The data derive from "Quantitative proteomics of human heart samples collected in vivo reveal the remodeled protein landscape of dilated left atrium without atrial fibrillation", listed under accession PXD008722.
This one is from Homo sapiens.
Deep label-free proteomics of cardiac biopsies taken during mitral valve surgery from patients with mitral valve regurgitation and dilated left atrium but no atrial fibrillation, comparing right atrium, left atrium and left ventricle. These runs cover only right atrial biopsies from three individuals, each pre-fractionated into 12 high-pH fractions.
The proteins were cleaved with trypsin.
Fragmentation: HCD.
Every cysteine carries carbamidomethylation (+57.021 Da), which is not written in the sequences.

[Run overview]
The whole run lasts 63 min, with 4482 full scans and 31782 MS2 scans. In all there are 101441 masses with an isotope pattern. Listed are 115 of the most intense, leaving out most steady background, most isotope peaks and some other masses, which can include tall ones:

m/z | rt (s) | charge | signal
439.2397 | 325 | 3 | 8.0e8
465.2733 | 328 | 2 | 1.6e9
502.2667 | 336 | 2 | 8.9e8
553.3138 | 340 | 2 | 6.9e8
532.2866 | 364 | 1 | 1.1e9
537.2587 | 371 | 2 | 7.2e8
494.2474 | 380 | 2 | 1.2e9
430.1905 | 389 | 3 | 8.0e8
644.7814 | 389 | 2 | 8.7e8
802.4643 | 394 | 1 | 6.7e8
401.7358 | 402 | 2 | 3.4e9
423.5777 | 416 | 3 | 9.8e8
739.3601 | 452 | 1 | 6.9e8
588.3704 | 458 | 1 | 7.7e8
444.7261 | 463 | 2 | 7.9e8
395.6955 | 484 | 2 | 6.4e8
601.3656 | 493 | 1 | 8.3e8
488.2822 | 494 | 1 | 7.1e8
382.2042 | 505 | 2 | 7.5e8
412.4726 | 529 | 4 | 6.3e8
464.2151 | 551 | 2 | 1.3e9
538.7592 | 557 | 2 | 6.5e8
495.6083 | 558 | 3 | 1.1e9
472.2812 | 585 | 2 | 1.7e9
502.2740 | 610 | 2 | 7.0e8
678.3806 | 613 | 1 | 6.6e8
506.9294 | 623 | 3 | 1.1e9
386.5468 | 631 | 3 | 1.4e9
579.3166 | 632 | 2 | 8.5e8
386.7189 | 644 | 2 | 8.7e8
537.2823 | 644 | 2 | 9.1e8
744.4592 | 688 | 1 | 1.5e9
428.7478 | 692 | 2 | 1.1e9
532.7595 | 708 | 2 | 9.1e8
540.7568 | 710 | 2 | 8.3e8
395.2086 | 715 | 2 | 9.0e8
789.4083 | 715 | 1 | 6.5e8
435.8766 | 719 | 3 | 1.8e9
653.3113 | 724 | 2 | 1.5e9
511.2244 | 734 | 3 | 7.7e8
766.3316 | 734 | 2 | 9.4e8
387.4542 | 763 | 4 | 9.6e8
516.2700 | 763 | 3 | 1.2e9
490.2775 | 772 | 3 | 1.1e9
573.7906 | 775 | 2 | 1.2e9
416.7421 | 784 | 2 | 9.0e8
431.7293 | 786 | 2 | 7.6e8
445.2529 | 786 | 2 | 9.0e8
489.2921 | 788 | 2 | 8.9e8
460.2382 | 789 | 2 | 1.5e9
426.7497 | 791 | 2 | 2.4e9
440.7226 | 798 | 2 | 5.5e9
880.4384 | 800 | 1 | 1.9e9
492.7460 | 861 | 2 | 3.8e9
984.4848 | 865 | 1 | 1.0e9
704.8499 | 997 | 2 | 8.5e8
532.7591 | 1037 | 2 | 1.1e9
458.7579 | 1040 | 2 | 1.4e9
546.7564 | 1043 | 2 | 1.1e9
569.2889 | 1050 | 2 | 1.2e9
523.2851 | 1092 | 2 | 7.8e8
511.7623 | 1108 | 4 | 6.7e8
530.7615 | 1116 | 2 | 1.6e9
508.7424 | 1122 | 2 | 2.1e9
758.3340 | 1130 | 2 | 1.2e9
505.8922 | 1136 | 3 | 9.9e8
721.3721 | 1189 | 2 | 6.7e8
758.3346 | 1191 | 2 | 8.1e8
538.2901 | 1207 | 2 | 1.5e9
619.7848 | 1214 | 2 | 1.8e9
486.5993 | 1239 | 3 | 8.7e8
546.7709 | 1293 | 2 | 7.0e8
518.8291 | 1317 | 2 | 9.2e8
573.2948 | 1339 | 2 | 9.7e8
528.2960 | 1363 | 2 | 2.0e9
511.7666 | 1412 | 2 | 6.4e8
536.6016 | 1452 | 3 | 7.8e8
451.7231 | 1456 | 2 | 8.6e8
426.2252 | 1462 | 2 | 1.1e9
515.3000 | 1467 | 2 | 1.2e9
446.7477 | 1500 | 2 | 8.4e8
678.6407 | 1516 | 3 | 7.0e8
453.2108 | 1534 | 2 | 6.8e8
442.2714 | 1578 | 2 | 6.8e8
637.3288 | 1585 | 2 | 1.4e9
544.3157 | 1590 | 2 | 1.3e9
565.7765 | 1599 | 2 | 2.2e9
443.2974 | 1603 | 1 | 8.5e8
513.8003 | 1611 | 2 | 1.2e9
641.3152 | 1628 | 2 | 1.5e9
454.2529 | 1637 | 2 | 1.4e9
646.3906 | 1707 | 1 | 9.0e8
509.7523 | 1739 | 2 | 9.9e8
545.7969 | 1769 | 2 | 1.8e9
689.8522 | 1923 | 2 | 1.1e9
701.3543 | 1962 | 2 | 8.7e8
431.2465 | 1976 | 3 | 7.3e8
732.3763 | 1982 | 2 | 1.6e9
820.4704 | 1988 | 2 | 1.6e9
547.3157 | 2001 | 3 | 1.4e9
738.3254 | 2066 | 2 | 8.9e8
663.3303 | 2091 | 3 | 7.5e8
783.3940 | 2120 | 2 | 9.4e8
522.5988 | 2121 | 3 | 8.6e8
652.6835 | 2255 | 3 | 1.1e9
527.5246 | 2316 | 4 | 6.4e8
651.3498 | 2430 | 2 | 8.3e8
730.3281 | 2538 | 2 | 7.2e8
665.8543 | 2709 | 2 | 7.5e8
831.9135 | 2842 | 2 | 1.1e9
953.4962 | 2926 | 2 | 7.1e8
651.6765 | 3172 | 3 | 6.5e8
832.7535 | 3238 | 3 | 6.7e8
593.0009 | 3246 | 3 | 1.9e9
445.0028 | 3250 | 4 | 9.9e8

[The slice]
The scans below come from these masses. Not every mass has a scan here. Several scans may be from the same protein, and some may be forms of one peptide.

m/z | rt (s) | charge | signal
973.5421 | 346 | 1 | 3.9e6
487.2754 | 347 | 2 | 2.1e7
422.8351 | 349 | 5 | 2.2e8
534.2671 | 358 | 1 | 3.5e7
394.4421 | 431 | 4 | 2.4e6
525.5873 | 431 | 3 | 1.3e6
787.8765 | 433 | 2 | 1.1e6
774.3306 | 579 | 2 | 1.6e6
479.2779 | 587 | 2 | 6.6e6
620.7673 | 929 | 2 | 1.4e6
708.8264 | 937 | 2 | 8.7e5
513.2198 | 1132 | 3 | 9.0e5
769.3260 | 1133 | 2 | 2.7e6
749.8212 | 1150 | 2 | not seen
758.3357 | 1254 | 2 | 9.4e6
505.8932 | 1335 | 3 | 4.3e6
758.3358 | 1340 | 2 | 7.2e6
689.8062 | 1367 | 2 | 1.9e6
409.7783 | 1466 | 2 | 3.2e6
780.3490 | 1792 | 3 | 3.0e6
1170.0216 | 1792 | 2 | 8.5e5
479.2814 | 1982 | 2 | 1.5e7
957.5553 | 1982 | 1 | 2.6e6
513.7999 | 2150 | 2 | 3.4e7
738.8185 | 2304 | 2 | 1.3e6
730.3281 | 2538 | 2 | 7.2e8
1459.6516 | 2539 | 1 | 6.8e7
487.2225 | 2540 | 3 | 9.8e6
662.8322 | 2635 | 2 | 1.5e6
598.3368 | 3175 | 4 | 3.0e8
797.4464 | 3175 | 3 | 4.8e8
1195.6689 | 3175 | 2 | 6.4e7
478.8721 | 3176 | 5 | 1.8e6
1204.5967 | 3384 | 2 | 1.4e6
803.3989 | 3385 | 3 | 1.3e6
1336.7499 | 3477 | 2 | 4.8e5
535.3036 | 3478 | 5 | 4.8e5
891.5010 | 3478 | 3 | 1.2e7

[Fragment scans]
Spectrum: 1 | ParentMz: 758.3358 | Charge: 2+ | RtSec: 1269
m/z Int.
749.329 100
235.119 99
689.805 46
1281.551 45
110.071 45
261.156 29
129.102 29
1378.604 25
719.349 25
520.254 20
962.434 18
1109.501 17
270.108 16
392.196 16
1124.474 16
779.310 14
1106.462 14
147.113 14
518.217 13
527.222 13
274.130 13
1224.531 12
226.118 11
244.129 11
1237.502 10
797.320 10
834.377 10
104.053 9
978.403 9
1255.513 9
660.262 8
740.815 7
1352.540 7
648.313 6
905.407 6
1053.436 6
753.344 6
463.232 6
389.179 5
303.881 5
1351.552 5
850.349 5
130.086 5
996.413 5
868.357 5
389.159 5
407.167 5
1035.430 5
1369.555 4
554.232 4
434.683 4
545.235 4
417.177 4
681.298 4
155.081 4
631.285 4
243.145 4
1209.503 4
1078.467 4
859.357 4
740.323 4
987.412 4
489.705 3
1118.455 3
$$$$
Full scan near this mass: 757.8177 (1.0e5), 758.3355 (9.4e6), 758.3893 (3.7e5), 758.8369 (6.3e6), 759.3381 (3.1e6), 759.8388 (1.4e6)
Interpreted peaks: 749.329 [prec-H2O++], 235.119 [b2], 689.805 [y14++], 1281.551 [y13], 110.071 [imm. H], 261.156 [y2], 129.102 [y1-H2O], 1378.604 [y14], 719.349 [y7], 520.254 [y5], 962.434 [y10], 1109.501 [y11], 270.108 [int(PGD)], 392.196 [y3], 1124.474 [b12], 779.310 [b8-H2O], 1106.462 [b12-H2O], 147.113 [y1], 518.217 [b11-H2O++], 527.222 [b11++], 274.130 [b3-H2O], 1224.531 [y12], 244.129 [y2-NH3], 1237.502 [b13-H2O], 797.320 [b8], 834.377 [y8], 104.053 [imm. M], 978.403 [b10-H2O], 1255.513 [b13], 1352.540 [b14-NH3], 648.313 [y6], 905.407 [y9], 1053.436 [b11], 463.232 [y4], 1351.552 [b14-H2O], 850.349 [b9-H2O], 130.086 [y1-NH3], 996.413 [b10], 868.357 [b9], 389.159 [b4-H2O], 407.167 [b4], 1035.430 [b11-H2O], 1369.555 [b14], 554.232 [b5], 434.683 [b9++], 545.235 [int(PGDFGA)], 417.177 [int(PGDF)], 681.298 [y14-NH3++], 155.081 [int(PG)], 631.285 [y6-NH3], 243.145 [y2-H2O], 489.705 [b10-H2O++]
Interpretation: HPGDFGADAQGAMNK
Confidence: confident
Lower-ranked matches: none close

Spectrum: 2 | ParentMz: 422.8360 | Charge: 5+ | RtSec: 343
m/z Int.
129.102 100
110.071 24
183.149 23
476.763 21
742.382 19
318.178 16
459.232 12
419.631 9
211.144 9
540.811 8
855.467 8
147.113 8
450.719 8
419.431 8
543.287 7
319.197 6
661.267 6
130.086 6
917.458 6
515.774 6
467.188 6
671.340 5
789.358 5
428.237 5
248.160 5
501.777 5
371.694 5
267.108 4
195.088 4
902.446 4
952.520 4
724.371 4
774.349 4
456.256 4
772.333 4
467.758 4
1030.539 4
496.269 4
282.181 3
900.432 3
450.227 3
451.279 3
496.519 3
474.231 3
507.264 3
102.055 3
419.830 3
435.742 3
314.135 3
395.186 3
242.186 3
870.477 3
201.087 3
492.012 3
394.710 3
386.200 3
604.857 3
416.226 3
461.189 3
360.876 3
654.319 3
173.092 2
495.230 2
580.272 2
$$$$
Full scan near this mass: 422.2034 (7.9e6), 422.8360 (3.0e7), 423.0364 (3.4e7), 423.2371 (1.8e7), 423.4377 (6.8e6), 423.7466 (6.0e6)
Interpreted peaks: 129.102 [b2++], 110.071 [imm. H], 183.149 [int(PL-CO)], 476.763 [y9++], 742.382 [y7], 318.178 [y9+++], 459.232 [b8++], 419.631 [prec-NH3^5 iso1], 211.144 [int(PL)], 540.811 [y10++], 855.467 [y8], 147.113 [y1], 450.719 [b8-NH3++], 419.431 [prec-NH3^5], 543.287 [y5], 319.197 [y3], 130.086 [y1-NH3], 917.458 [b8], 515.774 [b9++], 467.188 [int(HEAE)], 671.340 [y6], 428.237 [y8++], 248.160 [y2], 371.694 [y7++], 267.108 [int(HE)], 195.088 [int(GH)], 952.520 [y9], 724.371 [y7-H2O], 456.256 [y4], 467.758 [y9-H2O++], 1030.539 [b9], 282.181 [int(PLA)], 900.432 [b8-NH3], 450.227 [b8-H2O++], 451.279 [b4], 507.264 [b9-NH3++], 102.055 [imm. E], 419.830 [prec-NH3^5 iso2], 242.186 [int(IK)], 201.087 [int(EA)], 394.710 [b7++], 386.200 [b7-NH3++], 461.189 [int(GHHE)], 360.876 [y10+++], 654.319 [y6-NH3], 173.092 [int(AT)]
Interpretation: KKGHHEAEIKPLAQSHATK
Confidence: leaning
Lower-ranked matches: KKGHHEAELKPLAQSHATK [doubtful]
The I/L forms fit the peaks equally well.

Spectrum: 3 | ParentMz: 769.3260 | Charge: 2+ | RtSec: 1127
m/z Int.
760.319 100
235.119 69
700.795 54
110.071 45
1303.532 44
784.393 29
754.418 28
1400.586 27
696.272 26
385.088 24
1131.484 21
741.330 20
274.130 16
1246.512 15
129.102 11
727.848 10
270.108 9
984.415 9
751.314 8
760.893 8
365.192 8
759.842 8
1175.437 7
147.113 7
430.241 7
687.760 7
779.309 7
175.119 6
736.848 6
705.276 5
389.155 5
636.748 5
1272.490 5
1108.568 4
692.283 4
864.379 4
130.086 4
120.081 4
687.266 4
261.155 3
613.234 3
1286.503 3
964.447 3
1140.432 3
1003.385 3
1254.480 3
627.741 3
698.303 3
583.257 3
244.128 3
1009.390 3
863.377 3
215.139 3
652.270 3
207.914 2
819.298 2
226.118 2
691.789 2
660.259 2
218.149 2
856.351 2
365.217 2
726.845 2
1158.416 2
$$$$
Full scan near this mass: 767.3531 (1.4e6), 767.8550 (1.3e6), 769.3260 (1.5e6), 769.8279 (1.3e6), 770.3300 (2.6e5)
Relative to scan 1, the neutral mass is about 21.98 Da heavier. Recurring here: scan 1's b2, y1 and y2. Shifted by that mass: that scan's b8 to 819.298, y8 to 856.351, y10 to 984.415, y11 to 1131.484, y12 to 1246.512.
Interpreted peaks: 760.319 [prec-H2O++], 235.119 [b2], 700.795 [y14++], 110.071 [imm. H], 1303.532 [y13], 1400.586 [y14], 696.272 [b14++], 1131.484 [y11], 274.130 [b3-H2O], 1246.512 [y12], 129.102 [y1-H2O], 270.108 [int(PGD)], 984.415 [y10], 147.113 [y1], 687.760 [b14-NH3++], 389.155 [b4-H2O], 692.283 [y14-NH3++], 130.086 [y1-NH3], 120.081 [imm. F], 687.266 [b14-H2O++], 261.155 [y2], 1286.503 [y13-NH3], 244.128 [y2-NH3], 652.270 [y13++], 819.298 [b8], 691.789 [y14-H2O++], 856.351 [y8]
Interpretation: HPGDFGADAQGAMNK plus a sodium ion in place of a proton (+21.982 Da), site not determined
Confidence: fairly confident
Lower-ranked matches: none close

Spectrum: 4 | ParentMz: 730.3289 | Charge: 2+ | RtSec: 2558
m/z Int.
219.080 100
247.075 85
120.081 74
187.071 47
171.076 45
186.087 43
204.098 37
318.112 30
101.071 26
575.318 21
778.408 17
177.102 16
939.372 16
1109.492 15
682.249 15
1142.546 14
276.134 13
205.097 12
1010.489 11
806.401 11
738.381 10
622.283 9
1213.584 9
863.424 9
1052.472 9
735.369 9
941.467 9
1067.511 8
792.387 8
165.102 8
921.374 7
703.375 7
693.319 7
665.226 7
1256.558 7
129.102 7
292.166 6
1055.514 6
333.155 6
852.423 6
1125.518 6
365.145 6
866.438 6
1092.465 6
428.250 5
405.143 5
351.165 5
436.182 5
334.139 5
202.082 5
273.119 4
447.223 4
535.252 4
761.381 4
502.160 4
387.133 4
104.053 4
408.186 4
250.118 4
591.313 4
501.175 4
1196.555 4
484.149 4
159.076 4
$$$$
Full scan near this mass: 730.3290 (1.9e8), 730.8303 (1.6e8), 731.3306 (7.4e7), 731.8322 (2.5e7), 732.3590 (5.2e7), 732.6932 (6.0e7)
Interpreted peaks: 219.080 [a2], 247.075 [b2], 120.081 [imm. F], 187.071 [y2-NH3], 186.087 [y2-H2O], 204.098 [y2], 318.112 [b3], 101.071 [imm. Q], 778.408 [y7], 177.102 [int(GF-CO)], 1109.492 [b10], 682.249 [b6], 1142.546 [y10], 276.134 [int(FQ)], 205.097 [int(GF)], 1213.584 [y11], 1052.472 [b9], 941.467 [y8], 921.374 [b8-H2O], 665.226 [b6-NH3], 1256.558 [b11], 292.166 [int(YK)], 1055.514 [y9], 333.155 [y3-H2O], 1125.518 [y10-NH3], 365.145 [int(SNY)], 1092.465 [b10-NH3], 428.250 [int(KELG)], 405.143 [b4], 351.165 [y3], 436.182 [int(ASNY)], 334.139 [y3-NH3], 202.082 [int(SN)], 273.119 [int(ASN)], 447.223 [int(ELGF)], 535.252 [int(NYKE)], 761.381 [y7-NH3], 502.160 [b5-NH3], 387.133 [b4-H2O], 104.053 [imm. M], 408.186 [y4], 501.175 [b5-H2O], 1196.555 [y11-NH3], 159.076 [int(AS)]
Interpretation: DMASNYKELGFQG
Confidence: confident
Lower-ranked matches: none close

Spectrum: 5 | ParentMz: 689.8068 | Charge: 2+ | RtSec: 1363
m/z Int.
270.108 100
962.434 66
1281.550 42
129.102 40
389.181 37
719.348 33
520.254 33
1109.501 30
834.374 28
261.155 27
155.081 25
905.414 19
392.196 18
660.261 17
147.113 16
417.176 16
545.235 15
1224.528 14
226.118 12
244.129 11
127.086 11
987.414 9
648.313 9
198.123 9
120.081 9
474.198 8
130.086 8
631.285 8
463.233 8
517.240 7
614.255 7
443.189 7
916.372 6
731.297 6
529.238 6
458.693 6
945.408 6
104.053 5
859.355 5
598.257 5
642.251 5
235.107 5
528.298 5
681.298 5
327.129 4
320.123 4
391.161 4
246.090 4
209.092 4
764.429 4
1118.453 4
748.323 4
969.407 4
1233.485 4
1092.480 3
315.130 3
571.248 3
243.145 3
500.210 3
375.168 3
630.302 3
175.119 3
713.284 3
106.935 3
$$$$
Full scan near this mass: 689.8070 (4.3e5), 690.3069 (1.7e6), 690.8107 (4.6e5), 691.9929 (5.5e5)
Compared with scan 1, the neutral mass is about 137.06 Da lighter. Shared peaks include that scan's y6, y7, y8, y9, y10, y11, y12 and y13. Moved by the same mass: scan 1's b4 to 270.108 (b3 here), b5 to 417.176 (b4 here), b8 to 660.261 (b7 here), b9 to 731.297 (b8 here), b10 to 859.355 (b9 here).
Interpreted peaks: 270.108 [b3], 962.434 [y10], 1281.550 [y13], 129.102 [y1-H2O], 389.181 [a4], 719.348 [y7], 520.254 [y5], 1109.501 [y11], 834.374 [y8], 261.155 [y2], 155.081 [b2], 905.414 [y9], 392.196 [y3], 660.261 [b7], 147.113 [y1], 417.176 [b4], 545.235 [b6], 1224.528 [y12], 244.129 [y2-NH3], 127.086 [a2], 987.414 [b11], 648.313 [y6], 120.081 [imm. F], 474.198 [b5], 130.086 [y1-NH3], 631.285 [y6-NH3], 463.233 [y4], 517.240 [a6], 916.372 [b10], 731.297 [b8], 945.408 [y10-NH3], 104.053 [imm. M], 859.355 [b9], 642.251 [b7-H2O], 681.298 [prec-NH3++], 320.123 [int(GDF)], 391.161 [int(DFGA)], 246.090 [int(MN)], 1118.453 [b12], 969.407 [b11-H2O], 1092.480 [y11-NH3], 315.130 [int(DAQ)], 243.145 [y2-H2O], 375.168 [y3-NH3], 713.284 [b8-H2O]
Interpretation: PGDFGADAQGAMNK
Confidence: confident
Lower-ranked matches: none close

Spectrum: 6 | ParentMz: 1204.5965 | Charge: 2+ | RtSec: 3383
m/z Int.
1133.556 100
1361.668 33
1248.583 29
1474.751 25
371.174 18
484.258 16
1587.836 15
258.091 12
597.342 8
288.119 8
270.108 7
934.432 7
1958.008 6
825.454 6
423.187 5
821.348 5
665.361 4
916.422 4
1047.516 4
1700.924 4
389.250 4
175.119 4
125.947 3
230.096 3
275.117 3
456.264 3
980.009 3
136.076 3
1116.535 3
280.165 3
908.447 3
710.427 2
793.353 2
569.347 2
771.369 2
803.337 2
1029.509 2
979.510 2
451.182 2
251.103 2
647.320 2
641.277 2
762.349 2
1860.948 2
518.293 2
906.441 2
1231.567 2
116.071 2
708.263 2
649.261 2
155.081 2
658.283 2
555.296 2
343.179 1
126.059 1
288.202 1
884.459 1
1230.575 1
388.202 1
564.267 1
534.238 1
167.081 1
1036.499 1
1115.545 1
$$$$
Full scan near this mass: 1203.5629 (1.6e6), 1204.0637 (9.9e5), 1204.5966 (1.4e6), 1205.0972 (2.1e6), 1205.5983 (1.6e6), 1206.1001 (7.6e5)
Interpreted peaks: 1133.556 [y9], 1361.668 [y11], 1248.583 [y10], 1474.751 [y12], 371.174 [int(PCL)], 484.258 [int(PCLL)], 1587.836 [y13], 258.091 [int(PC)], 597.342 [int(PCLLI)], 288.119 [b3], 270.108 [b3-H2O], 934.432 [b8], 1958.008 [y16], 423.187 [a4], 821.348 [b7], 665.361 [y5], 916.422 [b8-H2O], 1047.516 [b9], 1700.924 [y14], 389.250 [y3], 175.119 [y1], 230.096 [int(PC-CO)], 980.009 [y16++ iso1], 136.076 [imm. Y], 1116.535 [y9-NH3], 908.447 [y7], 710.427 [int(PCLLIL)], 793.353 [a7], 803.337 [b7-H2O], 1029.509 [b9-H2O], 979.510 [y16++], 451.182 [b4], 1860.948 [y15], 518.293 [y4], 906.441 [a8], 1231.567 [y10-NH3], 708.263 [b6], 155.081 [b2-H2O], 288.202 [y2], 1230.575 [y10-H2O], 534.238 [int(YPCL)], 1036.499 [y8], 1115.545 [y9-H2O]
Interpretation: ATDYPCLLILDPQNEFETLR
Confidence: confident
Lower-ranked matches: none close

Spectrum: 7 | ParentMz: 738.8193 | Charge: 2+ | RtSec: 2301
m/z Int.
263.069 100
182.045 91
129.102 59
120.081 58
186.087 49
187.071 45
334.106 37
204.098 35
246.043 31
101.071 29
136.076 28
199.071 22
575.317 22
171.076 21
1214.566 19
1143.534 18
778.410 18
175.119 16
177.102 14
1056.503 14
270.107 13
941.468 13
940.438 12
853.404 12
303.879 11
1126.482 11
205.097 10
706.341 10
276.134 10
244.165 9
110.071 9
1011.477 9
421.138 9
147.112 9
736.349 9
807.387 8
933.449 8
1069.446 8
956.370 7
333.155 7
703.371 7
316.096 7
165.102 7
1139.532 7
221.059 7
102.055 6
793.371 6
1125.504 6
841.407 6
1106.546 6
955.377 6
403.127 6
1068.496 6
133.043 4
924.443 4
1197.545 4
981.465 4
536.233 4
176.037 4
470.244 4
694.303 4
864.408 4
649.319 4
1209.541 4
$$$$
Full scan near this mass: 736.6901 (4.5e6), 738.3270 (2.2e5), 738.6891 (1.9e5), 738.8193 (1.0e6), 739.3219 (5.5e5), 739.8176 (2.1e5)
Against scan 4, this peptide measures about 16.98 Da heavier. The peaks in common include scan 4's y2, y7 and y8. Shifted by that mass: that scan's b9 to 1069.446, b10 to 1126.482.
Interpreted peaks: 263.069 [b2], 120.081 [imm. F], 186.087 [y2-H2O], 187.071 [y2-NH3], 334.106 [b3], 204.098 [y2], 101.071 [imm. Q], 136.076 [imm. Y], 199.071 [b2-CH4SO], 1214.566 [y11], 1143.534 [y10], 778.410 [y7], 177.102 [int(GF-CO)], 1056.503 [y9], 270.107 [b3-CH4SO], 941.468 [y8], 1126.482 [b10], 205.097 [int(GF)], 276.134 [int(FQ)], 421.138 [b4], 1069.446 [b9], 956.370 [b8], 333.155 [y3-H2O], 316.096 [b3-H2O], 102.055 [imm. E], 403.127 [b4-H2O], 924.443 [y8-NH3], 1197.545 [y11-NH3], 536.233 [int(N(+0.98)YKE)], 1209.541 [b11-CH4SO]
Interpretation: DM(+15.99)ASN(+0.98)YKELGFQG
Confidence: confident
Lower-ranked matches: none close

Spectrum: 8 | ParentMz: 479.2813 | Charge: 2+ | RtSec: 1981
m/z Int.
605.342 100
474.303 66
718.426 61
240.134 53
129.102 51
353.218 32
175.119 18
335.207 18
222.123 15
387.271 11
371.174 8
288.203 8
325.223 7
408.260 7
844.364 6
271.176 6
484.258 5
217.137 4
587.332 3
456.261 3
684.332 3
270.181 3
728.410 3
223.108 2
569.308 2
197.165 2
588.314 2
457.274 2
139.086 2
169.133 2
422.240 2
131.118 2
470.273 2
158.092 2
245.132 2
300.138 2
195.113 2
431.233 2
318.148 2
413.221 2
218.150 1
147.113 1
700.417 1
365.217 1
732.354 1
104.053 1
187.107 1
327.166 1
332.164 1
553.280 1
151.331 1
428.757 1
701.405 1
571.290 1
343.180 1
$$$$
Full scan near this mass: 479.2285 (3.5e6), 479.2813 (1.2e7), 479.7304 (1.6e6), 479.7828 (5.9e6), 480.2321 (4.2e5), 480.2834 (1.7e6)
Interpreted peaks: 605.342 [y5], 474.303 [y4], 718.426 [y6], 240.134 [b2], 353.218 [b3], 175.119 [y1], 335.207 [b3-H2O], 222.123 [b2-H2O], 387.271 [y3], 288.203 [y2], 325.223 [a3], 271.176 [y2-NH3], 484.258 [b4], 217.137 [int(IM-CO)], 587.332 [y5-H2O], 456.261 [a4], 223.108 [b2-NH3], 588.314 [y5-NH3], 457.274 [y4-NH3], 470.273 [prec-H2O++], 158.092 [y1-NH3], 245.132 [int(IM)], 300.138 [int(MSV-H2O)], 431.233 [int(IMSV)], 318.148 [int(MSV)], 700.417 [y6-H2O], 104.053 [imm. M], 187.107 [int(SV)], 327.166 [b6-NH3++], 332.164 [int(IMS)], 553.280 [b5-H2O], 701.405 [y6-NH3], 571.290 [b5]
Interpretation: (-17.03)-QKIMSVIR
Confidence: confident
Lower-ranked matches: none close
Probable co-eluting peptide: ICDFGFAK (2+, m/z 479.23): 147.113 [y1], 218.150 [y2], 365.217 [y3], 422.240 [y4], 569.308 [y5], 684.332 [y6], 844.364 [y7]

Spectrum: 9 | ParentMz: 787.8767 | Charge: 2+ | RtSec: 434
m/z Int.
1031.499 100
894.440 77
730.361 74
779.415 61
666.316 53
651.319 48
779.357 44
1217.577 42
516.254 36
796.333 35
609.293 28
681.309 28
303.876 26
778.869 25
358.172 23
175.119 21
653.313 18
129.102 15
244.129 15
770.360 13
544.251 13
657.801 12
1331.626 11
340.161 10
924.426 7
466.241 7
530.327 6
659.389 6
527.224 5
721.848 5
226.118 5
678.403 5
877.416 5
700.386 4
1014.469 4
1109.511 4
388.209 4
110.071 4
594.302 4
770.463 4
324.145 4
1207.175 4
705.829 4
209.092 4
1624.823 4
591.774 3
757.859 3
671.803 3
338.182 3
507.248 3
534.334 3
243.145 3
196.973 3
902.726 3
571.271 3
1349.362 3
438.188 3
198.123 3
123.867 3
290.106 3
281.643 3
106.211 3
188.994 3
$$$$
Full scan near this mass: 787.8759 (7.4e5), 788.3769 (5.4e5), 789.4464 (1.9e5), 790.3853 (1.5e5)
Interpreted peaks: 1031.499 [y8], 894.440 [y7], 730.361 [y11++], 779.415 [y6], 666.316 [y10++], 651.319 [y5], 779.357 [prec-NH3++], 1217.577 [y9], 516.254 [y8++], 796.333 [b6], 609.293 [y9++], 681.309 [b5], 778.869 [prec-H2O++], 358.172 [b3], 175.119 [y1], 653.313 [a5], 244.129 [b2], 544.251 [b4], 657.801 [y10-NH3++], 1331.626 [y10], 340.161 [b3-H2O], 924.426 [b7], 466.241 [y3], 527.224 [b4-NH3], 721.848 [y11-NH3++], 226.118 [b2-H2O], 877.416 [y7-NH3], 1014.469 [y8-NH3], 1109.511 [b9], 110.071 [imm. H], 594.302 [y4], 324.145 [int(WH)], 338.182 [y2], 507.248 [y8-H2O++], 243.145 [int(KN)], 438.188 [int(NWH)]
Interpretation: DKNWHDKGQQYR
Confidence: confident
Lower-ranked matches: none close

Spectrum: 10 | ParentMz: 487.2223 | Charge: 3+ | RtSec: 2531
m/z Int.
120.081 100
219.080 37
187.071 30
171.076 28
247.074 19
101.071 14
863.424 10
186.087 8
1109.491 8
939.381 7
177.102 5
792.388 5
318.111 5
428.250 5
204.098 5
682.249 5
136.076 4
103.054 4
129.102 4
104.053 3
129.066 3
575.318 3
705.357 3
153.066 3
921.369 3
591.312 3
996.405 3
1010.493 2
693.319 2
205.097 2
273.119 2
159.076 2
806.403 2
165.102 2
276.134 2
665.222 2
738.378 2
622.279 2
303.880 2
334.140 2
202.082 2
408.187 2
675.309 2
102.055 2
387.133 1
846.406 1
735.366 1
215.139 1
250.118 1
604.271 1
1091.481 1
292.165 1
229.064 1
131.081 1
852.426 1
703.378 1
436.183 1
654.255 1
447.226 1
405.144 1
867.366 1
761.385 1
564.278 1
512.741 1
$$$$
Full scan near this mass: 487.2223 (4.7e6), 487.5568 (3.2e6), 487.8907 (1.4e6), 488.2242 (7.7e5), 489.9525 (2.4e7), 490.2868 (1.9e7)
The same neutral mass as scan 4, at another charge and at about the same time. Recurring here: scan 4's b2, b3, b4, b6, b10, y2 and y4.
Interpreted peaks: 120.081 [imm. F], 219.080 [a2], 187.071 [y2-NH3], 247.074 [b2], 101.071 [imm. Q], 186.087 [y2-H2O], 1109.491 [b10], 939.381 [b8], 177.102 [int(GF-CO)], 318.111 [b3], 428.250 [int(KELG)], 204.098 [y2], 682.249 [b6], 136.076 [imm. Y], 104.053 [imm. M], 921.369 [b8-H2O], 205.097 [int(GF)], 273.119 [int(ASN)], 159.076 [int(AS)], 276.134 [int(FQ)], 665.222 [b6-NH3], 334.140 [y3-NH3], 202.082 [int(SN)], 408.187 [y4], 102.055 [imm. E], 387.133 [b4-H2O], 1091.481 [b10-H2O], 292.165 [int(YK)], 229.064 [b2-H2O], 131.081 [int(AS-CO)], 436.183 [int(ASNY)], 654.255 [a6], 447.226 [int(ELGF)], 405.144 [b4], 761.385 [y7-NH3]
Interpretation: DMASNYKELGFQG
Confidence: confident
Lower-ranked matches: none close

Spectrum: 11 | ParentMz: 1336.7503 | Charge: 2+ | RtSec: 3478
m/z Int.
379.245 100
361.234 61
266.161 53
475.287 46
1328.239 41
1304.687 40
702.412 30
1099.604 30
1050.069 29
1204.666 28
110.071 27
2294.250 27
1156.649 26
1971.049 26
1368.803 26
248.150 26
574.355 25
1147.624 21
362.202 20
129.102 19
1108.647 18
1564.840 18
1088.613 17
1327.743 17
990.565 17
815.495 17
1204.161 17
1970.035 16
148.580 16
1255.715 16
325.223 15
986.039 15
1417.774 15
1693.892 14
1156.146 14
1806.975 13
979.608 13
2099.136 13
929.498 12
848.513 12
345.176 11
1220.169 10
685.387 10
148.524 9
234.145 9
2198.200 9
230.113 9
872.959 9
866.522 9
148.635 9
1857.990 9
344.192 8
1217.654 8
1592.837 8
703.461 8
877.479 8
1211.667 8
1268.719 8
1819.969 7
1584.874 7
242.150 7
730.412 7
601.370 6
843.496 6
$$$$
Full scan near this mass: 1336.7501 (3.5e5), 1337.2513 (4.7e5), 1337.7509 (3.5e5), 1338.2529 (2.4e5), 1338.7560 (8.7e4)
Interpreted peaks: 379.245 [b3], 361.234 [b3-H2O], 266.161 [b2], 475.287 [y4], 1328.239 [prec-NH3++], 1304.687 [y11], 702.412 [y6], 1099.604 [b18++], 1050.069 [b17++], 1204.666 [y20++ iso1], 110.071 [imm. H], 2294.250 [y19], 1156.649 [b19++ iso1], 1971.049 [y16 iso1], 1368.803 [b11], 248.150 [b2-H2O], 574.355 [y5], 1147.624 [y19++], 362.202 [y3], 129.102 [y1-H2O], 1108.647 [b9], 1564.840 [y13], 1088.613 [y9], 1327.743 [prec-H2O++], 815.495 [y7], 1204.161 [y20++], 1970.035 [y16], 1255.715 [b10], 325.223 [int(PVK)], 986.039 [b16++], 1417.774 [y12], 1693.892 [y14], 1156.146 [b19++], 1806.975 [y15], 979.608 [b8], 2099.136 [b17], 929.498 [b15++], 848.513 [b7-H2O], 345.176 [y3-NH3], 1220.169 [b20++], 685.387 [y6-NH3], 234.145 [y2], 2198.200 [b18], 872.959 [b14++], 866.522 [b7], 1857.990 [b15], 344.192 [y3-H2O], 1217.654 [y10], 703.461 [b6], 1211.667 [b20-NH3++], 1584.874 [b13], 242.150 [int(IQ)], 730.412 [int(PVKYLE)], 601.370 [int(PVKYL)]
Interpretation: HKIPVKYLEFISECIIQVLQSK
Confidence: confident
Lower-ranked matches: none close

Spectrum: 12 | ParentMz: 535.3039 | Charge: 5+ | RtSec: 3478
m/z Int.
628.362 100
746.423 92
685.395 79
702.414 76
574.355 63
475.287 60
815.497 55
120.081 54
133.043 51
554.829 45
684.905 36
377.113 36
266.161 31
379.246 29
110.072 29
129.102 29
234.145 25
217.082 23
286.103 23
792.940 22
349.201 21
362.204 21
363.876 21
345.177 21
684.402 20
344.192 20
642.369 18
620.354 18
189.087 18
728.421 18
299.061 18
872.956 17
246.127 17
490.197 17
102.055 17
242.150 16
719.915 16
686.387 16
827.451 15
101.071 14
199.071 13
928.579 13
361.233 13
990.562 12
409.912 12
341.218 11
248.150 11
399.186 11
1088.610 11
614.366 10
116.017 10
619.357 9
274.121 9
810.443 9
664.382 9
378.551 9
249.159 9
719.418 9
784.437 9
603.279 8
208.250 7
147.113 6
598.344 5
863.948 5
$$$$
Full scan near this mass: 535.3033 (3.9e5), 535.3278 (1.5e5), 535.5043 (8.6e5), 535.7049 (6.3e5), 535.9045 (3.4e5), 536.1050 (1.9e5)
The same neutral mass as scan 11, at another charge and at about the same time. Recurring here: that scan's b14++, y2, y3, y4, y5, y6, y7 and y9.
Interpreted peaks: 628.362 [b10++], 702.414 [y6], 574.355 [y5], 475.287 [y4], 815.497 [y7], 120.081 [imm. F], 133.043 [imm. C(cam)], 554.829 [b9++], 684.905 [b11++], 377.113 [int(SEC)], 266.161 [b2], 379.246 [b3], 110.072 [imm. H], 129.102 [y1-H2O], 234.145 [y2], 217.082 [int(SE)], 792.940 [b13++], 362.204 [y3], 345.177 [y3-NH3], 684.402 [y6-H2O], 344.192 [y3-H2O], 189.087 [int(SE-CO)], 728.421 [b12++], 872.956 [b14++], 246.127 [int(CI-CO)], 490.197 [int(ISEC)], 102.055 [imm. E], 242.150 [int(IQ)], 719.915 [b12-NH3++], 101.071 [imm. Q], 199.071 [int(SE-H2O)], 928.579 [y8], 361.233 [b3-H2O], 341.218 [int(IQV)], 248.150 [b2-H2O], 1088.610 [y9], 619.357 [b10-H2O++], 274.121 [int(CI)], 719.418 [b12-H2O++], 147.113 [y1], 863.948 [b14-H2O++]
Interpretation: HKIPVKYLEFISECIIQVLQSK
Confidence: confident
Lower-ranked matches: none close

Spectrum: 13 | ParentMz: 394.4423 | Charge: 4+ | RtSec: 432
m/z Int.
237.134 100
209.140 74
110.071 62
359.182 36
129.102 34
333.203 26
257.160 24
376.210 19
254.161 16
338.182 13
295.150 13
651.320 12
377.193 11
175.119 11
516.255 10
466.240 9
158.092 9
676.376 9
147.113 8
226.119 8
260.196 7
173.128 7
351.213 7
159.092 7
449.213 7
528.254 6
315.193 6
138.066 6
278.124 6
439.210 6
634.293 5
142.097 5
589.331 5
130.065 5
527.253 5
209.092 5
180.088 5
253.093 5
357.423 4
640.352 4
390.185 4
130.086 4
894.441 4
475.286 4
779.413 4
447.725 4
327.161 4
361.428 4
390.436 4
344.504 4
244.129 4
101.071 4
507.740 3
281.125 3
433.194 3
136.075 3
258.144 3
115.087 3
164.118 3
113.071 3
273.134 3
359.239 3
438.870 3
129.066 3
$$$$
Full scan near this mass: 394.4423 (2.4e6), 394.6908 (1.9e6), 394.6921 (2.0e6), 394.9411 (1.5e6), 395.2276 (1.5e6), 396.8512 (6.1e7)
The same neutral mass as scan 9, at another charge and at about the same time. Shared peaks include scan 9's b2, y1, y2, y3, y5, y6, y7 and y8++.
Interpreted peaks: 110.071 [imm. H], 338.182 [y2], 651.320 [y5], 175.119 [y1], 516.255 [y8++], 466.240 [y3], 158.092 [y1-NH3], 226.119 [b2-H2O], 159.092 [imm. W], 449.213 [y3-NH3], 439.210 [y7-NH3++], 634.293 [y5-NH3], 390.185 [prec-NH3++++], 894.441 [y7], 779.413 [y6], 447.725 [y7++], 390.436 [prec-NH3++++ iso1], 344.504 [y8+++], 244.129 [b2], 101.071 [imm. Q], 507.740 [y8-NH3++], 136.075 [imm. Y]
Interpretation: DKNWHDKGQQYR
Confidence: confident
Lower-ranked matches: none close

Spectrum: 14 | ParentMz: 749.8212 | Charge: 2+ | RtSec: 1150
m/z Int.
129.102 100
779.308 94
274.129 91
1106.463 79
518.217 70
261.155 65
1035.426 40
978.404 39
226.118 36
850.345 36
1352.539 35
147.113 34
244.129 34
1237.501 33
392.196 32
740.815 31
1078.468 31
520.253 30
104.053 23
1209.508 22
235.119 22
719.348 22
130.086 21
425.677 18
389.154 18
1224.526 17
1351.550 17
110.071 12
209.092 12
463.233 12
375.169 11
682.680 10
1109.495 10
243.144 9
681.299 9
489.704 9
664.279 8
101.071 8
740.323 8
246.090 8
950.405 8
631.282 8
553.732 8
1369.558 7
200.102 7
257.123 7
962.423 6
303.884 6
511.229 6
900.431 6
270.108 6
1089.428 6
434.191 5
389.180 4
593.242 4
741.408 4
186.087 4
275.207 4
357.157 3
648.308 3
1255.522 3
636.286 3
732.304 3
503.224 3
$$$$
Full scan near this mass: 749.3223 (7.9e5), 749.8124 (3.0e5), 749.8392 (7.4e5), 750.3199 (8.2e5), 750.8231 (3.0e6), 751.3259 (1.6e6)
Interpreted peaks: -
Interpretation: no reliable match

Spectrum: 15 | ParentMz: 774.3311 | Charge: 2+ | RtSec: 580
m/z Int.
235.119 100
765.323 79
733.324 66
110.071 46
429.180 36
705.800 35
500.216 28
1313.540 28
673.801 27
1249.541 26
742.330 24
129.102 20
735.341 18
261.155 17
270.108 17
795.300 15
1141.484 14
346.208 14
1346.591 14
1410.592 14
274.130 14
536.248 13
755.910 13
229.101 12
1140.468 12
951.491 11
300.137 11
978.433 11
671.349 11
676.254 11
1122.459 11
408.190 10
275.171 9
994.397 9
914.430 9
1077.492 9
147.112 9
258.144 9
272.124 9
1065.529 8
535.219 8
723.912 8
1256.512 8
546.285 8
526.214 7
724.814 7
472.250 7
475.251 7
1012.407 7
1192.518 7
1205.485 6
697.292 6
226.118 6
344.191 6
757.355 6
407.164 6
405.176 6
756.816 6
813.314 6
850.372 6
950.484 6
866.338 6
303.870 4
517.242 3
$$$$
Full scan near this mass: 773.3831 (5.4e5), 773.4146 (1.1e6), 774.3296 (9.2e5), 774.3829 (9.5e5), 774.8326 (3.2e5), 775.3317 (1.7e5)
Interpreted peaks: -
Interpretation: no peptide assigned

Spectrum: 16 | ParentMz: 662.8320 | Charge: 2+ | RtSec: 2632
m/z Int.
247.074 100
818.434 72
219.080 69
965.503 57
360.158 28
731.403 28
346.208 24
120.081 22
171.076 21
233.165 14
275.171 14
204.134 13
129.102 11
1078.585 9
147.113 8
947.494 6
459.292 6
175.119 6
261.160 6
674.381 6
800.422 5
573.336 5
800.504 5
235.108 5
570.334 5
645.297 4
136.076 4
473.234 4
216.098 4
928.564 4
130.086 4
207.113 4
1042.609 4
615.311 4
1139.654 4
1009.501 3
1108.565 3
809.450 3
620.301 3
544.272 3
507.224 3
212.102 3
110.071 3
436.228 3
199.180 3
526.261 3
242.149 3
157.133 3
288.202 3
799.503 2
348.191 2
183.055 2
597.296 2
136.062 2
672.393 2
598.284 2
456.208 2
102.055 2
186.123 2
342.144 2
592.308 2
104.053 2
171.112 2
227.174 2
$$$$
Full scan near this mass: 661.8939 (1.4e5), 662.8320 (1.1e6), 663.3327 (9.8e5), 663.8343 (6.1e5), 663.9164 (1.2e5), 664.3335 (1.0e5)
Interpreted peaks: 247.074 [b2], 818.434 [y9], 219.080 [a2], 965.503 [y10], 360.158 [b3], 731.403 [y8], 346.208 [y4], 120.081 [imm. F], 233.165 [int(LF-CO)], 275.171 [y3], 204.134 [y2], 129.102 [y1-H2O], 1078.585 [y11], 147.113 [y1], 947.494 [y10-H2O], 459.292 [y5], 261.160 [int(LF)], 674.381 [y7], 800.422 [y9-H2O], 573.336 [y6], 235.108 [int(FS)], 216.098 [int(TN)], 130.086 [y1-NH3], 207.113 [int(FS-CO)], 507.224 [b4], 348.191 [int(LFS)], 186.123 [y2-H2O], 342.144 [b3-H2O], 104.053 [imm. M]
Interpretation: N(+0.98)MLFSGTNIAAGK
Confidence: confident
Lower-ranked matches: none close

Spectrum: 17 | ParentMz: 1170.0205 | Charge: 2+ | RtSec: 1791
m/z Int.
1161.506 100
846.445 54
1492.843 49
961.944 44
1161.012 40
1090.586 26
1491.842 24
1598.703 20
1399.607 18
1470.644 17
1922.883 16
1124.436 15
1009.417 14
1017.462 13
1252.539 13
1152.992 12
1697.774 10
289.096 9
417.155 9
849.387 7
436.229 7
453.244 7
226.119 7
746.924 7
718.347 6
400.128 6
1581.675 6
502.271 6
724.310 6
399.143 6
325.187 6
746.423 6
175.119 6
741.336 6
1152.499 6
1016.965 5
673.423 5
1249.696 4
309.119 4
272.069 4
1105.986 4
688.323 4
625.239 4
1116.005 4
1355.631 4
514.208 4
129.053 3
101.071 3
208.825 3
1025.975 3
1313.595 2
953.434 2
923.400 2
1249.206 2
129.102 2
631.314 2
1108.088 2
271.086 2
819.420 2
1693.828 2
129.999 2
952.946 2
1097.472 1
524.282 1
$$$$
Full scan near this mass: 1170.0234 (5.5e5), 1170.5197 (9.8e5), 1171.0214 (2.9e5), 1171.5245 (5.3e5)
Interpreted peaks: 1161.506 [prec-NH3++], 961.944 [y16++], 1161.012 [prec-H2O++], 1598.703 [y13], 1399.607 [y11], 1470.644 [y12], 1922.883 [y16], 1124.436 [y9], 1009.417 [y8], 1017.462 [y17-NH3++], 1252.539 [y10], 1697.774 [y14], 289.096 [b2], 417.155 [b3], 849.387 [y7], 453.244 [int(QPQV)], 226.119 [int(QP)], 718.347 [y6], 400.128 [b3-NH3], 1581.675 [y13-NH3], 502.271 [y4], 724.310 [b6-NH3], 399.143 [b3-H2O], 325.187 [int(PQV)], 175.119 [y1], 741.336 [b6], 1016.965 [y17-H2O++], 272.069 [b2-NH3], 1105.986 [y18++], 625.239 [b5-NH3], 514.208 [b4], 101.071 [a1], 1025.975 [y17++], 1313.595 [b11-NH3], 953.434 [y16-NH3++], 923.400 [b8-NH3], 631.314 [y5], 271.086 [b2-H2O], 952.946 [y16-H2O++], 1097.472 [y18-NH3++], 524.282 [int(PQVQA)]
Interpretation: QCQPQVQAFKDCMSEQQAR
Confidence: confident
Lower-ranked matches: none close

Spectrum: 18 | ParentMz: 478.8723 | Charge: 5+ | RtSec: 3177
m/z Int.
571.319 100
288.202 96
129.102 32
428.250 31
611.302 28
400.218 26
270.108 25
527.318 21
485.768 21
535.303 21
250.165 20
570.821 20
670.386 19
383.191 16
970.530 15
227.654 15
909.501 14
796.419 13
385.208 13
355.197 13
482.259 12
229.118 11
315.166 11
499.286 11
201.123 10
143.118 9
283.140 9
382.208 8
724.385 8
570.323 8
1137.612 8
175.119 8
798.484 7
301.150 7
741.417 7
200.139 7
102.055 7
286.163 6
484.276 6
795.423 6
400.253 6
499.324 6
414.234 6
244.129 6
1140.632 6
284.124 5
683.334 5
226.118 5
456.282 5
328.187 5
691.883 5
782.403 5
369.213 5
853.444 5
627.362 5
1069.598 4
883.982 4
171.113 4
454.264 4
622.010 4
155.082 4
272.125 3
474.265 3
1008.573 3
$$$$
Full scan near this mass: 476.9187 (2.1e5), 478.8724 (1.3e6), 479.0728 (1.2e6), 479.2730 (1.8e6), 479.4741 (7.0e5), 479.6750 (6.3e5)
Interpreted peaks: 571.319 [y5], 288.202 [y2], 428.250 [b4], 611.302 [int(PGDIVE)], 400.218 [int(VGDK)], 270.108 [int(PGD)], 527.318 [b5], 485.768 [y9++], 535.303 [y10++], 570.821 [y11++], 670.386 [y6], 383.191 [int(PGDI)], 970.530 [y9], 909.501 [b9], 796.419 [b8], 385.208 [int(GDIV)], 482.259 [int(PGDIV)], 229.118 [int(DI)], 315.166 [b3], 201.123 [int(DI-CO)], 143.118 [int(AV-CO)], 1137.612 [b11], 175.119 [y1], 798.484 [y7], 301.150 [int(GDK)], 741.417 [y14++], 200.139 [b2], 102.055 [imm. E], 286.163 [y5++], 400.253 [a4], 499.324 [a5], 244.129 [int(KD)], 1140.632 [y11], 284.124 [int(PAD)], 456.282 [int(KDIV)], 328.187 [int(DIV)], 691.883 [y13++], 627.362 [y12++], 1069.598 [y10], 883.982 [y17++], 171.113 [int(AV)], 622.010 [y18+++], 155.082 [int(PG)], 272.125 [int(VGD)], 474.265 [y4], 1008.573 [b10]
Interpretation: AKDIVPGDIVEIAVGDKVPADIR
Confidence: confident
Lower-ranked matches: none close

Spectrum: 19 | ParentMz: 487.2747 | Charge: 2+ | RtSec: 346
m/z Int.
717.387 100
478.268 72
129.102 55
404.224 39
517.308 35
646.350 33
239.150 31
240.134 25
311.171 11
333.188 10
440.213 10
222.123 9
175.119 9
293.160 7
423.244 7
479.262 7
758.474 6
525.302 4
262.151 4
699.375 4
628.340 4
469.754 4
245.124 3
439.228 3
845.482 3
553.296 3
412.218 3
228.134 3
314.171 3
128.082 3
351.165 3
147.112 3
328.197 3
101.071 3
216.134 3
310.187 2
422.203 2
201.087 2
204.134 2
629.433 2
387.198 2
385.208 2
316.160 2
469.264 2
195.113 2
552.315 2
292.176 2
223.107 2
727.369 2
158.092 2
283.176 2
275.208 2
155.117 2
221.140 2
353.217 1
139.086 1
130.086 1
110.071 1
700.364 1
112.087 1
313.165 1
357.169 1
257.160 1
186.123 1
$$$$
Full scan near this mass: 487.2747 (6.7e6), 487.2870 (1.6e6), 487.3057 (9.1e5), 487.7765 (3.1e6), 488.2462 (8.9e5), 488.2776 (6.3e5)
Interpreted peaks: 717.387 [y7], 478.268 [prec-H2O++], 404.224 [y4], 517.308 [y5], 646.350 [y6], 239.150 [b2-H2O], 240.134 [b2-NH3], 311.171 [b3-NH3], 333.188 [y3], 440.213 [b4-NH3], 175.119 [y1], 423.244 [y8++], 262.151 [y2], 699.375 [y7-H2O], 628.340 [y6-H2O], 245.124 [y2-NH3], 439.228 [b4-H2O], 845.482 [y8], 553.296 [b5-NH3], 314.171 [int(AEI)], 328.197 [b3], 101.071 [a1], 310.187 [b3-H2O], 201.087 [int(AE)], 387.198 [y4-NH3], 385.208 [int(AEIA)], 316.160 [y3-NH3], 552.315 [b5-H2O], 158.092 [y1-NH3], 700.364 [y7-NH3], 112.087 [imm. R-NH3], 257.160 [b2]
Interpretation: QKAEIAASR
Confidence: confident
Lower-ranked matches: none close

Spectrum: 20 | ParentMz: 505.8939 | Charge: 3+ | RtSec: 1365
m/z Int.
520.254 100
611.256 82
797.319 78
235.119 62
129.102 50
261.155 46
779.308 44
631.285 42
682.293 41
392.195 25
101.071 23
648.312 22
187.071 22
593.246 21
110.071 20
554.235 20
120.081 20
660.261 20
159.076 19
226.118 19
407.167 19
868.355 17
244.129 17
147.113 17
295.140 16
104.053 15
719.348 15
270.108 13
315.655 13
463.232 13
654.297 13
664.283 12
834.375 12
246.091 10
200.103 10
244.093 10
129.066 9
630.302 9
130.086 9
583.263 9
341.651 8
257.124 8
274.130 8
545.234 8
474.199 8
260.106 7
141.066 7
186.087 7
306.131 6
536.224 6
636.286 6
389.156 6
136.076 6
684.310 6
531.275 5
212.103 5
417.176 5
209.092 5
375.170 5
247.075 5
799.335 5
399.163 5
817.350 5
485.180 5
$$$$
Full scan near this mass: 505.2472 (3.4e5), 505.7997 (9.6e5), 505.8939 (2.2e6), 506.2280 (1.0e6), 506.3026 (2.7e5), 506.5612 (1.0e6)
The same neutral mass as scan 1, at another charge, but 2 min later. The peaks in common include that scan's y1, y2, y3, y4, y5, y6, y7 and y8.
Interpreted peaks: 520.254 [y5], 611.256 [b6], 797.319 [b8], 235.119 [b2], 129.102 [y1-H2O], 261.155 [y2], 779.308 [b8-H2O], 631.285 [y6-NH3], 682.293 [b7], 392.195 [y3], 101.071 [imm. Q], 648.312 [y6], 187.071 [int(AD)], 593.246 [b6-H2O], 110.071 [imm. H], 554.235 [b5], 120.081 [imm. F], 159.076 [int(AD-CO)], 407.167 [b4], 868.355 [b9], 244.129 [y2-NH3], 147.113 [y1], 104.053 [imm. M], 719.348 [y7], 270.108 [int(PGD)], 463.232 [y4], 654.297 [a7], 664.283 [b7-H2O], 834.375 [y8], 246.091 [int(MN)], 200.103 [int(AQ)], 244.093 [int(GAD)], 129.066 [int(GA)], 130.086 [y1-NH3], 583.263 [a6], 341.651 [b7++], 257.124 [int(AQG)], 274.130 [b3-H2O], 545.234 [int(PGDFGA)], 474.199 [int(PGDFG)], 260.106 [int(GAM)], 186.087 [int(QG)], 306.131 [b6++], 536.224 [b5-H2O], 389.156 [b4-H2O], 417.176 [int(PGDF)], 375.170 [y3-NH3], 399.163 [b8++], 817.350 [y8-NH3]
Interpretation: HPGDFGADAQGAMNK
Confidence: confident
Lower-ranked matches: none close

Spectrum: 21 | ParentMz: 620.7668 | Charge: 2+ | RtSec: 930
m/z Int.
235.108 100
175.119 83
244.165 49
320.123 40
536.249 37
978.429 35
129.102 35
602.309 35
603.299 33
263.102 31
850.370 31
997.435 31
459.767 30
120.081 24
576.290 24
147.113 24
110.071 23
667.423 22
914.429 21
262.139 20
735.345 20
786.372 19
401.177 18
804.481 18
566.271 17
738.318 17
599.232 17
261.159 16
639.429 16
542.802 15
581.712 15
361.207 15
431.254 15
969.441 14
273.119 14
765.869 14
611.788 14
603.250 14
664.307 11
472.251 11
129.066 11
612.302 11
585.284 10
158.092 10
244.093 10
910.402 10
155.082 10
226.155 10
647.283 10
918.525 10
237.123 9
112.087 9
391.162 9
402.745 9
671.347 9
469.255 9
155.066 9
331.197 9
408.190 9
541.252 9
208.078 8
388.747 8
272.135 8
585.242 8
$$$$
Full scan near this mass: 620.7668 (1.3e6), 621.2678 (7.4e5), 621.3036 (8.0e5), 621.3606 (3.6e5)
Interpreted peaks: 235.108 [a2], 320.123 [b3], 536.249 [y5], 978.429 [y10], 129.102 [y1-H2O], 263.102 [b2], 850.370 [y8], 120.081 [imm. F], 147.113 [y1], 914.429 [y10-CH4SO], 735.345 [y7], 786.372 [y8-CH4SO], 261.159 [y2], 664.307 [y6], 472.251 [y5-CH4SO], 244.093 [int(GAD)], 647.283 [y6-NH3], 391.162 [b4], 671.347 [y7-CH4SO], 408.190 [y3]
Interpretation: DFGADAQGAM(+15.99)NK
Confidence: confident
Lower-ranked matches: none close

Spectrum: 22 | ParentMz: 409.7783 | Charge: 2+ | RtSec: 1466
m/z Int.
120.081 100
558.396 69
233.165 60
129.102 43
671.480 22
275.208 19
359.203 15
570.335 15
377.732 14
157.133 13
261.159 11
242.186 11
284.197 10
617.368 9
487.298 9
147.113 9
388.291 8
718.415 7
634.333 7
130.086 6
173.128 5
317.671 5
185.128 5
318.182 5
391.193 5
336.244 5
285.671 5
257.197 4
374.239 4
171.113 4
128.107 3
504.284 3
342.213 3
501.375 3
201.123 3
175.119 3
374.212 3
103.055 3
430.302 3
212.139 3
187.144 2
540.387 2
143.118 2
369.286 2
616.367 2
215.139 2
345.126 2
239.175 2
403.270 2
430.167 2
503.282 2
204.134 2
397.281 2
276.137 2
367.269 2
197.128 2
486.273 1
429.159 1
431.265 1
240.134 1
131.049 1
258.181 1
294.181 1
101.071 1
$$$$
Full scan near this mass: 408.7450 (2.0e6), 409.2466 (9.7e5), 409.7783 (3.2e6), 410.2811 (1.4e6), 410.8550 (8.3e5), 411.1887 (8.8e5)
Interpreted peaks: 120.081 [imm. F], 558.396 [y5], 233.165 [a2], 129.102 [y1-H2O], 671.480 [y6], 275.208 [y2], 261.159 [b2], 242.186 [int(IK)], 284.197 [int(LGL)], 147.113 [y1], 388.291 [y3], 130.086 [y1-NH3], 318.182 [b3], 336.244 [y6++], 257.197 [y2-H2O], 171.113 [int(LG)], 501.375 [y4], 143.118 [int(LG-CO)], 403.270 [a4], 397.281 [int(LGLI)], 431.265 [b4], 258.181 [y2-NH3]
Interpretation: FLGLIKK
Confidence: fairly confident
Lower-ranked matches: none close

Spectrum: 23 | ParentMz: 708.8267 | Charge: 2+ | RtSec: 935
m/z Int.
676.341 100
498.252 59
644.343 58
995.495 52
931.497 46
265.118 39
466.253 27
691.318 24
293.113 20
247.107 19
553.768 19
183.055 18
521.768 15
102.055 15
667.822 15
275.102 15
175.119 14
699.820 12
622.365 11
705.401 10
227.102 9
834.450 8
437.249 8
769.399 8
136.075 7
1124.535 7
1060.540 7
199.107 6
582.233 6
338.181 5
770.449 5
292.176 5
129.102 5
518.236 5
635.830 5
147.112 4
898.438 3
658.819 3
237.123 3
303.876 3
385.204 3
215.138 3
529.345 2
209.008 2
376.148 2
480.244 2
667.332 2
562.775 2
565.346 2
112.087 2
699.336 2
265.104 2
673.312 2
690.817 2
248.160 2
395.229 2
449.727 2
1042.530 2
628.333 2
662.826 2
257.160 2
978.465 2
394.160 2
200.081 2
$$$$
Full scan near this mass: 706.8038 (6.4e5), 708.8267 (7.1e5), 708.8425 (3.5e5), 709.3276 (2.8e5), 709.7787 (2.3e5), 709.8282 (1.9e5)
Interpreted peaks: 498.252 [y8++], 995.495 [y8], 931.497 [y8-CH4SO], 265.118 [a2], 466.253 [y8-CH4SO++], 293.113 [b2], 553.768 [y9-H2O++], 102.055 [a1], 275.102 [b2-H2O], 175.119 [y1], 699.820 [prec-H2O++], 622.365 [y5], 705.401 [y6-CH4SO], 227.102 [int(EP)], 834.450 [y7-CH4SO], 437.249 [y3], 769.399 [y6], 136.075 [imm. Y], 1124.535 [y9], 1060.540 [y9-CH4SO], 199.107 [int(EP-CO)], 338.181 [y2], 898.438 [y7], 385.204 [y6++], 562.775 [y9++], 565.346 [y4], 112.087 [imm. R-NH3], 449.727 [y7++], 978.465 [y8-NH3], 394.160 [a3]
Interpretation: EYEPEM(+15.99)GKVYR
Confidence: confident
Lower-ranked matches: none close

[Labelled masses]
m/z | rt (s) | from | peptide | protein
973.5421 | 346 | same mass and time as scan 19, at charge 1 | QKAEIAASR | JPH2 (or a close relative)
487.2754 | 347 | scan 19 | QKAEIAASR | JPH2 (or a close relative)
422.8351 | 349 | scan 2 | KKGHHEAEIKPLAQSHATK (I or L uncertain) | MB
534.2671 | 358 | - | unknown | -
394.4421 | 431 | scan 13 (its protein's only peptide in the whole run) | DKNWHDKGQQYR | APOL1 (rests on one peptide)
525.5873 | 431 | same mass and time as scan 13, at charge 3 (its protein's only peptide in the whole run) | DKNWHDKGQQYR | APOL1 (rests on one peptide)
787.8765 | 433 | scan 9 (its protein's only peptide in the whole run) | DKNWHDKGQQYR | APOL1 (rests on one peptide)
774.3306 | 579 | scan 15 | unknown | -
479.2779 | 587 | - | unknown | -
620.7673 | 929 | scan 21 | DFGADAQGAM(+15.99)NK | MB
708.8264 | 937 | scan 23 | EYEPEM(+15.99)GKVYR | ATP2A2 (or a close relative)
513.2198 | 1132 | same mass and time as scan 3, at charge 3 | HPGDFGADAQGAMNK + a sodium ion in place of a proton (+21.982 Da) (site open) | MB
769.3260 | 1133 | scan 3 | HPGDFGADAQGAMNK and a sodium ion in place of a proton (+21.982 Da), position not fixed by the fragments | MB
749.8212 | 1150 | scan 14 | unknown | -
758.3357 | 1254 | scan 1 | HPGDFGADAQGAMNK | MB
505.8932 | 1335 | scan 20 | HPGDFGADAQGAMNK | MB
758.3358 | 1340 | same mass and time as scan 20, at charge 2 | HPGDFGADAQGAMNK | MB
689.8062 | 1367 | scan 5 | PGDFGADAQGAMNK | MB
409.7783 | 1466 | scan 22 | FLGLIKK | CKAP5 (or a close relative)
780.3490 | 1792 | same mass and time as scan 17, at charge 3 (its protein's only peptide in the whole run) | QCQPQVQAFKDCMSEQQAR | COA4 (rests on one peptide)
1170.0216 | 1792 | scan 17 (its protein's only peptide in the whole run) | QCQPQVQAFKDCMSEQQAR | COA4 (rests on one peptide)
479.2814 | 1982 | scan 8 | (-17.03)-QKIMSVIR | ATP2A2
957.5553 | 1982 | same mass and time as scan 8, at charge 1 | (-17.03)-QKIMSVIR | ATP2A2
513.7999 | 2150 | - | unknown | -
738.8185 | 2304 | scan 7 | DM(+15.99)ASN(+0.98)YKELGFQG | MB
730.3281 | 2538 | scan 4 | DMASNYKELGFQG | MB
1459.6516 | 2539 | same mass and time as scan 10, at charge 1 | DMASNYKELGFQG | MB
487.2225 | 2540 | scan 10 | DMASNYKELGFQG | MB
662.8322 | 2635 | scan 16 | N(+0.98)MLFSGTNIAAGK | ATP2A2 (or a close relative)
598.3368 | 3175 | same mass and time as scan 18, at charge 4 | AKDIVPGDIVEIAVGDKVPADIR | ATP2A2
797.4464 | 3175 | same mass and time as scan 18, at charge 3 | AKDIVPGDIVEIAVGDKVPADIR | ATP2A2
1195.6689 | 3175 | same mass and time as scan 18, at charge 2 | AKDIVPGDIVEIAVGDKVPADIR | ATP2A2
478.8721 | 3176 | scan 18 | AKDIVPGDIVEIAVGDKVPADIR | ATP2A2
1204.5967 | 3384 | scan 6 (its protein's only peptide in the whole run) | ATDYPCLLILDPQNEFETLR | TBC1D13 (rests on one peptide)
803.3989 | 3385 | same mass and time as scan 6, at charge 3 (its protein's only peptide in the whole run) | ATDYPCLLILDPQNEFETLR | TBC1D13 (rests on one peptide)
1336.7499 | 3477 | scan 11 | HKIPVKYLEFISECIIQVLQSK | MB
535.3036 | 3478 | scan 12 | HKIPVKYLEFISECIIQVLQSK | MB
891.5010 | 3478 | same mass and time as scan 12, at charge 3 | HKIPVKYLEFISECIIQVLQSK | MB

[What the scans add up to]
- Scans 1, 2, 3, 4, 5, 7, 10, 11, 12, 20 and 21: 6 peptides of Myoglobin (MB, P02144). These scans cover residues 79-134 and 142-154 of its 154 residues.
- Scans 8, 16, 18 and 23: 4 peptides of Sarcoplasmic/endoplasmic reticulum calcium ATPase 2 (ATP2A2, P16615). These scans cover residues 121-131, 142-164, 206-218 and 542-549 of its 1042 residues. 2 of the peptides could also come from a close relative.